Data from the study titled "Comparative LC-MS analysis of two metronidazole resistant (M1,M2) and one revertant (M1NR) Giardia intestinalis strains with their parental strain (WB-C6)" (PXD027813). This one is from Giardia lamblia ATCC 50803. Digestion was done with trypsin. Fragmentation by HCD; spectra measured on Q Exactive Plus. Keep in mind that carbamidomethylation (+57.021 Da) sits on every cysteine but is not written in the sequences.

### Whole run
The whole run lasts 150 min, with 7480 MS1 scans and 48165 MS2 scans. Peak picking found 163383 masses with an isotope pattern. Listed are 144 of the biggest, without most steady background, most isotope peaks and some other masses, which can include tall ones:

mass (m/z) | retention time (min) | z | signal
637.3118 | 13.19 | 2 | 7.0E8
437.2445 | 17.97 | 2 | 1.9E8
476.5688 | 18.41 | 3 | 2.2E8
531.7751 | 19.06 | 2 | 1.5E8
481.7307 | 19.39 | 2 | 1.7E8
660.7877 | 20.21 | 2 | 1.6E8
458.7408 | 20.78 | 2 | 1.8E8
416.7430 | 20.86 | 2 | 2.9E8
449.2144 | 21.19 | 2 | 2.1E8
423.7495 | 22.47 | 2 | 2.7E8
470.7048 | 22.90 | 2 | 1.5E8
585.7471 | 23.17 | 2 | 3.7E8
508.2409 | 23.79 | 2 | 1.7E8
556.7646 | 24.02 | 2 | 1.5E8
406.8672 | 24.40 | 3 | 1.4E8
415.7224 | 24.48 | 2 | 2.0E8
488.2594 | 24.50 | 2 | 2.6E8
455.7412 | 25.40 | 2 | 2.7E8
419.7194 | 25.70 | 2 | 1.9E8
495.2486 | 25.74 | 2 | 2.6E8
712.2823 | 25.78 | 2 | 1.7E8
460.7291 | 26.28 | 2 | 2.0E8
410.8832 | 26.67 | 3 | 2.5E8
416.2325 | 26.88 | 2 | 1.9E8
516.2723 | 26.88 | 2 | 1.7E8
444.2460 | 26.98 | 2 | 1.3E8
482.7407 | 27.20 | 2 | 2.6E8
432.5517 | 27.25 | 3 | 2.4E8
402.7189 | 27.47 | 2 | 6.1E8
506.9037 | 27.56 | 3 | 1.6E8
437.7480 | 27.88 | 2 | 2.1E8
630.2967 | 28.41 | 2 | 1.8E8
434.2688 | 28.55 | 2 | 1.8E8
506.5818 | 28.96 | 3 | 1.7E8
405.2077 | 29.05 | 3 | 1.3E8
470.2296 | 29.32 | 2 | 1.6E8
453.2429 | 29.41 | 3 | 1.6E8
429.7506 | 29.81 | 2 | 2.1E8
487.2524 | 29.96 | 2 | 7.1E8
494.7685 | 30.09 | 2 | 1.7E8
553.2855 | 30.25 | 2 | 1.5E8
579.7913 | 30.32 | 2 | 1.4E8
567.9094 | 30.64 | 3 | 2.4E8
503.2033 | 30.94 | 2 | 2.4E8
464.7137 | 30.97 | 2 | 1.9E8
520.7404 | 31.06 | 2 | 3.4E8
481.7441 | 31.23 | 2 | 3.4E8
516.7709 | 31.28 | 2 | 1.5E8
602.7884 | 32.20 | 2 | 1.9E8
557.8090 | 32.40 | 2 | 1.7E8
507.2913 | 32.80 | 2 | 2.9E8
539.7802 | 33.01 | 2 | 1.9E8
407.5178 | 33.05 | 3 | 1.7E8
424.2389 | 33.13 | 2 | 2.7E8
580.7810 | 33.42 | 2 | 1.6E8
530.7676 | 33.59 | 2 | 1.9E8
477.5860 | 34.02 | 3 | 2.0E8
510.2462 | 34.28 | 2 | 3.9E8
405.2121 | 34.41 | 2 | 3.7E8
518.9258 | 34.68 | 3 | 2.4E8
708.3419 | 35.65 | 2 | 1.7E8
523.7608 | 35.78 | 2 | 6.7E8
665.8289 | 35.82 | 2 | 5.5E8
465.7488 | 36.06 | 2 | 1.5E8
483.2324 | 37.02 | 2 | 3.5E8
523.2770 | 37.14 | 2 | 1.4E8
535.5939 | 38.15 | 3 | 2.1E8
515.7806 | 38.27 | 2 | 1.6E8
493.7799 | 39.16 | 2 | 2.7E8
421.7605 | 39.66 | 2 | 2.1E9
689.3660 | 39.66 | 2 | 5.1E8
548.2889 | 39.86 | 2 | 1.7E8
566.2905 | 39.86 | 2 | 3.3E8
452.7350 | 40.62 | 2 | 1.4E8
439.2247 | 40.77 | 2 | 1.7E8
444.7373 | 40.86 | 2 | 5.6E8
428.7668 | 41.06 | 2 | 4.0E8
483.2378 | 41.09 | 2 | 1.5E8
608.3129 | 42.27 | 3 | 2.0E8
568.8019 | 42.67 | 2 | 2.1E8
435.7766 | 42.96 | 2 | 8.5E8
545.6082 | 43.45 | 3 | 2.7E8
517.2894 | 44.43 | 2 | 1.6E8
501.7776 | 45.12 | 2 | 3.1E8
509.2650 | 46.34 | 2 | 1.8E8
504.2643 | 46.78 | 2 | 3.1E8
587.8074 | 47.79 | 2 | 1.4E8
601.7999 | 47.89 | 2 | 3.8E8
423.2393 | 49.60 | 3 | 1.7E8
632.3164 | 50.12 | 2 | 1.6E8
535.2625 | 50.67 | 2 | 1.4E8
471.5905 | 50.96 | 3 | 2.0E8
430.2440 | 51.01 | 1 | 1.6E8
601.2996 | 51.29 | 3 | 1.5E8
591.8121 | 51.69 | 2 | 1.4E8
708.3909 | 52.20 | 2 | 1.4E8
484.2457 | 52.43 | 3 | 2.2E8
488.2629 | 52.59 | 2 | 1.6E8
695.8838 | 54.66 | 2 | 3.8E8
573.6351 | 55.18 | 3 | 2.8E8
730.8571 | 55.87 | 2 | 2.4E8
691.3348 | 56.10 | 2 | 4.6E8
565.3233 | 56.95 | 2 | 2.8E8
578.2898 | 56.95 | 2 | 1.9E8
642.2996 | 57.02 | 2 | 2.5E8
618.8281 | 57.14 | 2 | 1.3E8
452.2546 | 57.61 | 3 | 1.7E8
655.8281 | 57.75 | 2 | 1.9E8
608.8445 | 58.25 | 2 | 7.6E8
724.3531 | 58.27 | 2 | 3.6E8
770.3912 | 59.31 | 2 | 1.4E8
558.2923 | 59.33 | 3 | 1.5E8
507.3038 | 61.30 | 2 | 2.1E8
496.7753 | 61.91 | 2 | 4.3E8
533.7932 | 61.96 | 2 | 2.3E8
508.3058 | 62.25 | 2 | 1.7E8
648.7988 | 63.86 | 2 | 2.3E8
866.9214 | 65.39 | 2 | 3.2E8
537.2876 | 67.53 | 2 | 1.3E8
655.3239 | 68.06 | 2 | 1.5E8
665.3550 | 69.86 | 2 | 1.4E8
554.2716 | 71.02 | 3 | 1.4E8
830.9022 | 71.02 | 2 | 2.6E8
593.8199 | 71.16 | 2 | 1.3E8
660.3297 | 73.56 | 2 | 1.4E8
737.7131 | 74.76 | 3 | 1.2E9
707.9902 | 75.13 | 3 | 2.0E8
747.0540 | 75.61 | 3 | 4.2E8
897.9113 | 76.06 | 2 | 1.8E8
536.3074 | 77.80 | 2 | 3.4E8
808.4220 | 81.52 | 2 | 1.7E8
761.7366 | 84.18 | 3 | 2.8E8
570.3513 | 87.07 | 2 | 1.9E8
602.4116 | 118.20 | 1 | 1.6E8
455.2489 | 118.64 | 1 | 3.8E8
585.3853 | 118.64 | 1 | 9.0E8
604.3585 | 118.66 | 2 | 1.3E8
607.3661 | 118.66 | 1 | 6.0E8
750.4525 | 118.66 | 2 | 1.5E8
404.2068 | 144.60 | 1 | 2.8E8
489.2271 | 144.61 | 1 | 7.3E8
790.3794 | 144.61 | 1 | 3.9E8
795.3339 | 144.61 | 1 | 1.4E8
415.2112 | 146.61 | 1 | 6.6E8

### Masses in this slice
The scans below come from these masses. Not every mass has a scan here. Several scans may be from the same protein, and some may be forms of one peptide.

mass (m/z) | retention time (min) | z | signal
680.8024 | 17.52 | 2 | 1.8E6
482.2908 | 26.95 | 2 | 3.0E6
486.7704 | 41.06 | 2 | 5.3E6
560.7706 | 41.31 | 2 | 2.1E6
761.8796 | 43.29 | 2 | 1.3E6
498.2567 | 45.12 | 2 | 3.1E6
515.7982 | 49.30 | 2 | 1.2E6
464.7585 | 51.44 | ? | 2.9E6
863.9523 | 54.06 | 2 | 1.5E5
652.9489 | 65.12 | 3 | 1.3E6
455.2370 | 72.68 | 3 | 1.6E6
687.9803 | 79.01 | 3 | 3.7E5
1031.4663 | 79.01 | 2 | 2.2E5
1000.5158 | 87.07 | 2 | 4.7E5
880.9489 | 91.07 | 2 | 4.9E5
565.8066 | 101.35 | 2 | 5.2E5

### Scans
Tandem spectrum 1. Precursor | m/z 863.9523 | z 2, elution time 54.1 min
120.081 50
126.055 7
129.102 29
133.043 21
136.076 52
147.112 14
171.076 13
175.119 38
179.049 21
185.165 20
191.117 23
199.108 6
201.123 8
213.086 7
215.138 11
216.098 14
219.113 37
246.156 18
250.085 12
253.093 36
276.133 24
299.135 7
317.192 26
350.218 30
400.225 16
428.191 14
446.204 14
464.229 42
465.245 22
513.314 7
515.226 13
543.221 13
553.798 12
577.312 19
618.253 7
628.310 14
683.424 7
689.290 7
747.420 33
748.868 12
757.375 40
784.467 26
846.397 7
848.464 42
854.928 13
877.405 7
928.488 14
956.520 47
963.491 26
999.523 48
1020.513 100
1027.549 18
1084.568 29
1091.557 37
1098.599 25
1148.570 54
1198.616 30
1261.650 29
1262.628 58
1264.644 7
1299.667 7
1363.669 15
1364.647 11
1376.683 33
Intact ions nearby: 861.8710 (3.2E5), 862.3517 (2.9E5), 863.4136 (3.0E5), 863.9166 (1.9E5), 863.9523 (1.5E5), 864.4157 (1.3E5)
Explained peaks: 928.488: y8+ | 999.523: y9+ | 1098.599: y10+ | 1261.650: y11+ | 1376.683: y12+ | 757.375: y13++ | 350.218: b3+ | 465.245: b4+ | 628.310: b5+ | 748.868: y13-NH3++ | 185.165: a2+ | 515.226: int. HDYV | 136.076: immonium Y
Peptide matches: {"VIHDYVATNNIRPDV isolated at M+1": "high"}
From: 5'-AMP-activated protein kinase, beta-1 subunit (GL50803_00101919, A8BQL1)

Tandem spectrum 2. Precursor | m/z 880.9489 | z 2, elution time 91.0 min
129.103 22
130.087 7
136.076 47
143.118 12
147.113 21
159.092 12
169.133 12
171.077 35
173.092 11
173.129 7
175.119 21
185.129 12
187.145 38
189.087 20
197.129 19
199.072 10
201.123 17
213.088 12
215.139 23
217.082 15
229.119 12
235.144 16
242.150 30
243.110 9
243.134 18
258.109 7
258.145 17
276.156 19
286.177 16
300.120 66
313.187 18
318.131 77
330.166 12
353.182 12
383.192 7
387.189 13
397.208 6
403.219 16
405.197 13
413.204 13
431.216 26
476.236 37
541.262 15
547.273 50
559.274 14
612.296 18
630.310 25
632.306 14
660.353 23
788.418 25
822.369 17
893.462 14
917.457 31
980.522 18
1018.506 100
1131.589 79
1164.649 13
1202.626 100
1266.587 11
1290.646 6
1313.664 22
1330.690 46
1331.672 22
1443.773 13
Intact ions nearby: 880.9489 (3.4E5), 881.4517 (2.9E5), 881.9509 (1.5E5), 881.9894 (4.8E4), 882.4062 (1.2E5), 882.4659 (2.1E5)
Explained peaks: 147.113: y1+ | 276.156: y2+ | 405.197: y3+ | 476.236: y4+ | 547.273: y5+ | 660.353: y6+ | 788.418: y7+ | 917.457: y8+ | 1018.506: y9+ | 1131.589: y10+ | 1202.626: y11+ | 1330.690: y12+ | 1443.773: y13+ | 189.087: b2+ | 318.131: b3+ | 431.216: b4+ | 559.274: b5+ | 630.310: b6+ | 129.103: y1-H2O+ | 130.087: y1-NH3+ | 258.145: y2-H2O+ | 387.189: y3-H2O+ | 1313.664: y12-NH3+ | 171.077: b2-H2O+ | 300.120: b3-H2O+ | 413.204: b4-H2O+ | 541.262: b5-H2O+ | 612.296: b6-H2O+ | 403.219: a4+ | 185.129: int. AL | 187.145: int. LT-CO | 197.129: int. LT-H2O | 199.072: int. SE-H2O | 215.139: int. LT | 217.082: int. SE | 242.150: int. LQ | 243.134: int. EL | 258.109: int. EQ | 286.177: int. ALT | 313.187: int. LQA | 330.166: int. SEL
Peptide matches: {"TSELQALTEQIAAEEK": "very high"}
From: SF-assemblin/beta-giardin (GL50803_0014341, A8BCQ9)

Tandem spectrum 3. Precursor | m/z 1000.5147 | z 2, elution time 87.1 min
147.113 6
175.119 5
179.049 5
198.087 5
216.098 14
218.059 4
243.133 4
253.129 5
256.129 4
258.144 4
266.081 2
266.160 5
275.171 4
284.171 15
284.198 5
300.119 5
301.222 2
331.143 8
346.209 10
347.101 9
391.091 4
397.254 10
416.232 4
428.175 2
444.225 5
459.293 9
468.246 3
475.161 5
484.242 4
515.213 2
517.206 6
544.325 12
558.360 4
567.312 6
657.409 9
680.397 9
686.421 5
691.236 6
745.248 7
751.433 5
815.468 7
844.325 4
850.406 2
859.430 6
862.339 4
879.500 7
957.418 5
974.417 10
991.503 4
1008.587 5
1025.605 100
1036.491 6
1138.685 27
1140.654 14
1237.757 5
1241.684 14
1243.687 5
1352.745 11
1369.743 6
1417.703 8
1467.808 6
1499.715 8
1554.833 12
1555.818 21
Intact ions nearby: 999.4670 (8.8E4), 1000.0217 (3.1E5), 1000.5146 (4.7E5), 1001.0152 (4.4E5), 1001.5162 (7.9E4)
Explained peaks: 147.113: y1+ | 275.171: y2+ | 346.209: y3+ | 459.293: y4+ | 558.360: y5+ | 686.421: y6+ | 815.468: y7+ | 1025.605: y9+ | 1138.685: y10+ | 1237.757: y11+ | 1467.808: y13+ | 1554.833: y14+ | 862.339: b8+ | 258.144: y2-NH3+ | 1008.587: y9-NH3+ | 300.119: b3-H2O+ | 428.175: b4-H2O+ | 515.213: b5-H2O+ | 844.325: b8-H2O+ | 957.418: b9-H2O+ | 991.503: precursor-H2O++ | 198.087: int. SQ-H2O | 216.098: int. SQ | 243.133: int. IE | 284.198: int. VIA | 468.246: int. PIEQ | 567.312: int. PIEQV | 680.397: int. PIEQVI
Peptide matches: {"ETSQSDDVLPIEQVIAQK": "very high"}
From: Uncharacterized protein (GL50803_00102728, A8B397)

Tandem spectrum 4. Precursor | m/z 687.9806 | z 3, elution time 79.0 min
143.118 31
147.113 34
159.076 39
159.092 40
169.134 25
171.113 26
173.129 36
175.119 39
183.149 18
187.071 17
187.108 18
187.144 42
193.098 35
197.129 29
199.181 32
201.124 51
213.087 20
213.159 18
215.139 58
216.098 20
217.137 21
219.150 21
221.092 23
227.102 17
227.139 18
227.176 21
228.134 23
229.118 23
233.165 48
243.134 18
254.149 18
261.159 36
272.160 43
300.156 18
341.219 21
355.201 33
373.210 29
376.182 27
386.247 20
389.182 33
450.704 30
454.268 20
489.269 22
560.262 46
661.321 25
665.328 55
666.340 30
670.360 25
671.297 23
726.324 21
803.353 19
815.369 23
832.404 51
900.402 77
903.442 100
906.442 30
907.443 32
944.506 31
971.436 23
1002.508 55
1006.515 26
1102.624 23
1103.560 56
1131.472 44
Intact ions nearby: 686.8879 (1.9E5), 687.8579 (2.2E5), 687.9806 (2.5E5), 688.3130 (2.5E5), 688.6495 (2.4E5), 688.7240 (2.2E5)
Explained peaks: 175.119: y1+ | 560.262: y4+ | 803.353: y6+ | 900.402: y7+ | 450.704: y7++ | 971.436: y8+ | 1131.472: y9+ | 261.159: b2+ | 832.404: b7+ | 671.297: y5-NH3+ | 815.369: b7-NH3+ | 233.165: a2+ | 159.092: immonium W
Peptide matches: {"FIVDGNWVCAPDQPQCR": "very high"}
From: 5'-AMP-activated protein kinase, beta-1 subunit (GL50803_00101919, A8BQL1)

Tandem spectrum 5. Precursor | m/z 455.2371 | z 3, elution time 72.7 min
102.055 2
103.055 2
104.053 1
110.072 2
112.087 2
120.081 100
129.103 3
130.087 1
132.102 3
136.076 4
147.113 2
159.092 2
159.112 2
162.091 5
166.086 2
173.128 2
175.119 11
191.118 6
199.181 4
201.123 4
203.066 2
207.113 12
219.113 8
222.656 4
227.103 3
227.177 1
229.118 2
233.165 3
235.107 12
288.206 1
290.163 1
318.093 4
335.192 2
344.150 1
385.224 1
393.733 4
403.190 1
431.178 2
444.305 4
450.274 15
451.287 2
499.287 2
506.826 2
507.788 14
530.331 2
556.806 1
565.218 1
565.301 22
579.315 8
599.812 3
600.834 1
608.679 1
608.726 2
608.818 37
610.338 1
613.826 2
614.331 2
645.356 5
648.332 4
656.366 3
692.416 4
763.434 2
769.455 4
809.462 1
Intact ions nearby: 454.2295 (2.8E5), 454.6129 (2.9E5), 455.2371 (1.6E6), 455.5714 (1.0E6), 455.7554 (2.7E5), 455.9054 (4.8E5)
Explained peaks: 175.119: y1+ | 444.305: y3+ | 222.656: y3++ | 393.733: y6++ | 450.274: y7++ | 507.788: y8++ | 565.301: y9++ | 608.818: y10++ | 235.107: b2+ | 599.812: y10-H2O++ | 207.113: a2+ | 199.181: int. IL-CO | 201.123: int. DI-CO | 203.066: int. SD | 227.177: int. IL | 229.118: int. DI | 318.093: int. SDD | 431.178: int. SDDI | 112.087: immonium R-NH3 | 120.081: immonium F
Peptide matches: {"FSDDILNDLRR": "very high"}
From: Uncharacterized protein (GL50803_00102728, A8B397)

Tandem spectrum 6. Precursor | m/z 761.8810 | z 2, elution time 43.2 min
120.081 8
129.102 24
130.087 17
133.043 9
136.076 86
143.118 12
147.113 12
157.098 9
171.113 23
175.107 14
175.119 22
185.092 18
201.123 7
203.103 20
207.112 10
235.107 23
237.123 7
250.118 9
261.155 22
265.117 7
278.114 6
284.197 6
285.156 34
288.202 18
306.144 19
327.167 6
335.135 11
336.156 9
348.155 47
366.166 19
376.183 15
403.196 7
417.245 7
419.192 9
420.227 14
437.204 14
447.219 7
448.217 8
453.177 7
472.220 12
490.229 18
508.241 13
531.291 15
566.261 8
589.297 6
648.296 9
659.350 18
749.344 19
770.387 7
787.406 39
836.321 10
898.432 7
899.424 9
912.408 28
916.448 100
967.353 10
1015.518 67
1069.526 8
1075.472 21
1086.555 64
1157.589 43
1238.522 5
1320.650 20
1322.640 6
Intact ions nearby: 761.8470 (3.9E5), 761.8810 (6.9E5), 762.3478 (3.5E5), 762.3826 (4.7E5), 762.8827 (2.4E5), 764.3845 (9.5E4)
Explained peaks: 175.119: y1+ | 288.202: y2+ | 417.245: y3+ | 531.291: y4+ | 659.350: y5+ | 787.406: y6+ | 916.448: y7+ | 1015.518: y8+ | 1086.555: y9+ | 1157.589: y10+ | 1320.650: y11+ | 203.103: b2+ | 366.166: b3+ | 437.204: b4+ | 508.241: b5+ | 770.387: y6-NH3+ | 898.432: y7-H2O+ | 899.424: y7-NH3+ | 1069.526: y9-NH3+ | 185.092: b2-H2O+ | 348.155: b3-H2O+ | 419.192: b4-H2O+ | 490.229: b5-H2O+ | 589.297: b6-H2O+ | 175.107: a2+ | 143.118: int. AV-CO | 171.113: int. AV | 207.112: int. YA-CO | 235.107: int. YA | 237.123: int. TY-CO | 265.117: int. TY | 306.144: int. YAA | 336.156: int. TYA | 136.076: immonium Y
Peptide matches: {"TTYAAVEQQNEIR": "very high"}
From: SF-assemblin/beta-giardin (GL50803_0014341, A8BCQ9)

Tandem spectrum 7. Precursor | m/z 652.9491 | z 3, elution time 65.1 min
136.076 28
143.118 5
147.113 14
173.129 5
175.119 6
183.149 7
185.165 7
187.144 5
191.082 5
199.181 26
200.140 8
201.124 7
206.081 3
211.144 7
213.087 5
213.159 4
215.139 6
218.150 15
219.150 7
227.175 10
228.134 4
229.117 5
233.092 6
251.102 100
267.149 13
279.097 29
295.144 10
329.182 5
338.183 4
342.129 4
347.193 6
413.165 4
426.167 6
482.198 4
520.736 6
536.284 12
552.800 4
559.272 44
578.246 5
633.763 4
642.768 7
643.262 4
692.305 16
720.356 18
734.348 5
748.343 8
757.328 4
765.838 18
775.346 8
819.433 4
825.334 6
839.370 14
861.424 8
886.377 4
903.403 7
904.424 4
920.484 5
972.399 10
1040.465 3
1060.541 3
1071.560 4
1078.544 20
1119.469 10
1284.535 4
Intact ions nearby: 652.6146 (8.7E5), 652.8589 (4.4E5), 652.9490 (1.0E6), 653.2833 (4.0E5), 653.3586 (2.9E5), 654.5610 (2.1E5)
Explained peaks: 147.113: y1+ | 218.150: y2+ | 347.193: y3+ | 559.272: y5+ | 775.346: y7+ | 903.403: y8+ | 1040.465: y9+ | 520.736: y9++ | 578.246: y10++ | 1284.535: y11+ | 642.768: y11++ | 692.305: y12++ | 765.838: y13++ | 839.370: y14++ | 279.097: b2+ | 426.167: b3+ | 200.140: y2-H2O+ | 201.124: y2-NH3+ | 329.182: y3-H2O+ | 886.377: y8-NH3+ | 633.763: y11-H2O++ | 251.102: a2+ | 213.087: int. DP | 229.117: int. VE | 267.149: int. FF-CO | 295.144: int. FF | 342.129: int. PDE | 413.165: int. PDEA | 482.198: int. DHQT | 136.076: immonium Y
Peptide matches: {"DYFFVEDHQTDPDEAK isolated at M+1": "very high"}
From: Uncharacterized protein (GL50803_00102728, A8B397)

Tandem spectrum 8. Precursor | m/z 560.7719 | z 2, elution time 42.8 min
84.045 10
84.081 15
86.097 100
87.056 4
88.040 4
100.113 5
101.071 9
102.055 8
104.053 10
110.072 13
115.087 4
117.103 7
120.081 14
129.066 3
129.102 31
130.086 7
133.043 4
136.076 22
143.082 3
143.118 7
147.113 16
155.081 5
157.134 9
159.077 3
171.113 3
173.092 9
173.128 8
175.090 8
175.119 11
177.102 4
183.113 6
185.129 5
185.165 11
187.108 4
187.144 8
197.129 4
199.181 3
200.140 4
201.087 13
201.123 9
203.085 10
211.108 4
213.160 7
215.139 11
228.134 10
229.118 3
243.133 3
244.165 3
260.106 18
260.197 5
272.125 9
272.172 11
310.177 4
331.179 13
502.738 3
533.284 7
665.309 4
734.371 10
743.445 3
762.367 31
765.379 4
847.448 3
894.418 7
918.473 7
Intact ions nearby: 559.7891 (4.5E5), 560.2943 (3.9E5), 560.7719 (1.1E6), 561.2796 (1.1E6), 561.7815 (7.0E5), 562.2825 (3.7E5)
Explained peaks: none made
Peptide matches: not identified

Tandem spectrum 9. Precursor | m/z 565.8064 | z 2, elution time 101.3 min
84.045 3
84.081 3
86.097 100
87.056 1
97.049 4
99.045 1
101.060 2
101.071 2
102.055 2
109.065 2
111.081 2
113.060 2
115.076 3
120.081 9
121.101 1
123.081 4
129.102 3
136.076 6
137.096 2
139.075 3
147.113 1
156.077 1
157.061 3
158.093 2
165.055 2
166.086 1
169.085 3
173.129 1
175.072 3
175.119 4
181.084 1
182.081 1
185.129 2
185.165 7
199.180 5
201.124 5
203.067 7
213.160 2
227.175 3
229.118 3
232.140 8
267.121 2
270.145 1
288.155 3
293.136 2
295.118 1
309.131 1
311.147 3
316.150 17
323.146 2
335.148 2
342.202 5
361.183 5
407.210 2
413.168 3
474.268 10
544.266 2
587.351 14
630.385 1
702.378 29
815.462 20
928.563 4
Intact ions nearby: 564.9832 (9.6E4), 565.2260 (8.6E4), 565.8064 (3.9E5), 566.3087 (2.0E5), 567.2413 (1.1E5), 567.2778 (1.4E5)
Explained peaks: 175.119: y1+ | 232.140: y2+ | 361.183: y3+ | 474.268: y4+ | 587.351: y5+ | 702.378: y6+ | 815.462: y7+ | 203.067: b2+ | 316.150: b3+ | 544.266: b5+ | 158.093: y1-NH3+ | 175.072: a2+ | 288.155: a3+ | 199.180: int. IL-CO | 201.124: int. DI-CO | 227.175: int. IL | 229.118: int. DI | 342.202: int. DIL | 84.045: immonium E-H2O | 86.097: immonium L/I | 102.055: immonium E
Peptide matches: {"SDILDILEGR": "very high"}
From: XMAP215 family protein (GL50803_0096399, A8BUR1)

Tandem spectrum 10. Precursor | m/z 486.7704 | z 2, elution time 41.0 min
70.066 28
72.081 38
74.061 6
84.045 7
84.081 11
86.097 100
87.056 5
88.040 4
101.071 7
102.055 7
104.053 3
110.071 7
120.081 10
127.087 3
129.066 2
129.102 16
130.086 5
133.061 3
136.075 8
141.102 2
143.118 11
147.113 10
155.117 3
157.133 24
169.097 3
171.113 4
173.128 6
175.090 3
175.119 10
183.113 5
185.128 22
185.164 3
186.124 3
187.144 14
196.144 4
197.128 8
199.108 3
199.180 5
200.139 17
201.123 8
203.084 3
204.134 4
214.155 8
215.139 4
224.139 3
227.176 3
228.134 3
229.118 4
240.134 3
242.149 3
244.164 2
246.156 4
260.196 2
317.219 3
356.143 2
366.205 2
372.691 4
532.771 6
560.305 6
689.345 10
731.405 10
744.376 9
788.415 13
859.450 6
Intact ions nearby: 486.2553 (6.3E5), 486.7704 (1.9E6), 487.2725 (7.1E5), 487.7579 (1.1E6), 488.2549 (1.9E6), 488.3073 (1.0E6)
Explained peaks: 147.113: y1+ | 204.134: y2+ | 317.219: y3+ | 560.305: y5+ | 689.345: y6+ | 788.415: y7+ | 859.450: y8+ | 185.128: b2+ | 129.102: y1-H2O+ | 130.086: y1-NH3+ | 186.124: y2-H2O+ | 157.133: a2+ | 143.118: int. AV-CO | 171.113: int. AV | 201.123: int. VE-CO | 214.155: int. QL-CO | 229.118: int. VE | 242.149: int. QL | 72.081: immonium V | 84.045: immonium E-H2O | 84.081: immonium K-NH3 | 86.097: immonium L/I | 88.040: immonium D | 101.071: immonium Q | 102.055: immonium E
Peptide matches: {"LAVEDQLGK": "very high"}
From: SF-assemblin/beta-giardin (GL50803_0014341, A8BCQ9)

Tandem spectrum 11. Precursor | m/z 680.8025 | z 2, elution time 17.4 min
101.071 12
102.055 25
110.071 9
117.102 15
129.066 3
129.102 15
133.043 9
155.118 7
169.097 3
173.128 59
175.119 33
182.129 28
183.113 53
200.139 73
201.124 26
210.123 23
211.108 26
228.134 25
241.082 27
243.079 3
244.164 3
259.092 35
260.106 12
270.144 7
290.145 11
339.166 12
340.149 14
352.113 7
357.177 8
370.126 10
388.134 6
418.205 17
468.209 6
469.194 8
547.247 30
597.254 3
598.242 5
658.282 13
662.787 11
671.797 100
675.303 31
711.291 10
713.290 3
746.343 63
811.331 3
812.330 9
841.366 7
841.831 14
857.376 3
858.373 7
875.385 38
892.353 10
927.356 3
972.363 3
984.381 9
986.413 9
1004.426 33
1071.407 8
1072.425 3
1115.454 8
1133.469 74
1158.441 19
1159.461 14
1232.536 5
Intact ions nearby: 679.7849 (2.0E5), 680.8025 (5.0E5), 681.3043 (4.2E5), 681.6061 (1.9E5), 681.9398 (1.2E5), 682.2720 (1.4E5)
Explained peaks: 175.119: y1+ | 290.145: y2+ | 418.205: y3+ | 547.247: y4+ | 675.303: y5+ | 746.343: y6+ | 875.385: y7+ | 1004.426: y8+ | 1133.469: y9+ | 1232.536: y10+ | 228.134: b2+ | 357.177: b3+ | 658.282: y5-NH3+ | 857.376: y7-H2O+ | 986.413: y8-H2O+ | 1115.454: y9-H2O+ | 210.123: b2-H2O+ | 211.108: b2-NH3+ | 339.166: b3-H2O+ | 340.149: b3-NH3+ | 468.209: b4-H2O+ | 469.194: b4-NH3+ | 597.254: b5-H2O+ | 598.242: b5-NH3+ | 101.071: a1+ | 200.139: a2+ | 671.797: precursor-H2O++ | 241.082: int. EE-H2O | 259.092: int. EE | 370.126: int. EEE-H2O | 388.134: int. EEE | 102.055: immonium E
Peptide matches: {"QVEEEAQEQDR": "very high"}
From: Uncharacterized protein (GL50803_00102728, A8B397)

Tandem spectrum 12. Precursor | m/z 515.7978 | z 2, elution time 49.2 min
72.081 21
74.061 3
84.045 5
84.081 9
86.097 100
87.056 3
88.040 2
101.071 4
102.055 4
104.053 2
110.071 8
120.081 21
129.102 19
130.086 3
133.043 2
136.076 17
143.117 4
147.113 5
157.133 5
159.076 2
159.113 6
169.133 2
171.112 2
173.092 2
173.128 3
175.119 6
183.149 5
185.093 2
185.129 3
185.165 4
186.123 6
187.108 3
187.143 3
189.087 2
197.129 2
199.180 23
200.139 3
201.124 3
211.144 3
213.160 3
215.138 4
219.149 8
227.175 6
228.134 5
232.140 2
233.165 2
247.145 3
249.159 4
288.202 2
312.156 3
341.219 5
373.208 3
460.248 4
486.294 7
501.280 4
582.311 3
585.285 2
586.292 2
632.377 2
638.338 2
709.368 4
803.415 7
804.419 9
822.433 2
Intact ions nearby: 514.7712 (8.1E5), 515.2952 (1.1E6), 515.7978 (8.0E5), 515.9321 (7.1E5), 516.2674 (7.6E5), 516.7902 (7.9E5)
Explained peaks: none made
Peptide matches: unknown

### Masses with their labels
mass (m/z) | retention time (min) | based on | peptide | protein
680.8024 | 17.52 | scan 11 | QVEEEAQEQDR | Uncharacterized protein (A8B397)
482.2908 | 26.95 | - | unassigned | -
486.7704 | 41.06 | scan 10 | LAVEDQLGK | SF-assemblin/beta-giardin (A8BCQ9)
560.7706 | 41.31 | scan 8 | unassigned | -
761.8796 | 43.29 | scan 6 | TTYAAVEQQNEIR | SF-assemblin/beta-giardin (A8BCQ9)
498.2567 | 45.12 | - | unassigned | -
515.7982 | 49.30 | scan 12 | unassigned | -
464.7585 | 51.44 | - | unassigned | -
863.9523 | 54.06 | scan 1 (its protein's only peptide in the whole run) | VIHDYVATNNIRPDV isolated at M+1 | 5'-AMP-activated protein kinase, beta-1 subunit (A8BQL1) (rests on one peptide)
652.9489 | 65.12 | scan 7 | DYFFVEDHQTDPDEAK isolated at M+1 | Uncharacterized protein (A8B397)
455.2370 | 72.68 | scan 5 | FSDDILNDLRR | Uncharacterized protein (A8B397)
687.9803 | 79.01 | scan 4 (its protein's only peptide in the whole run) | FIVDGNWVCAPDQPQCR | 5'-AMP-activated protein kinase, beta-1 subunit (A8BQL1) (rests on one peptide)
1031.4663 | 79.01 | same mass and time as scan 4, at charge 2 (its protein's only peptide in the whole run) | FIVDGNWVCAPDQPQCR | 5'-AMP-activated protein kinase, beta-1 subunit (A8BQL1) (rests on one peptide)
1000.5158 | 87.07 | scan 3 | ETSQSDDVLPIEQVIAQK | Uncharacterized protein (A8B397)
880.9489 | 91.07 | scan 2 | TSELQALTEQIAAEEK | SF-assemblin/beta-giardin (A8BCQ9)
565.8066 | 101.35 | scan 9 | SDILDILEGR | XMAP215 family protein (A8BUR1)

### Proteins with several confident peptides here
- Scans 1 and 4: 2 peptides of 5'-AMP-activated protein kinase, beta-1 subunit (GL50803_00101919, A8BQL1). These scans cover residues 73-89 and 231-245 of its 245 residues.
- Scans 2, 6 and 10: 3 peptides of SF-assemblin/beta-giardin (GL50803_0014341, A8BCQ9). These scans cover residues 81-89, 126-138 and 179-194 of its 247 residues.
- Scans 3, 5, 7 and 11: 4 peptides of Uncharacterized protein (GL50803_00102728, A8B397). These scans cover residues 356-371, 441-458 and 563-584 of its 621 residues.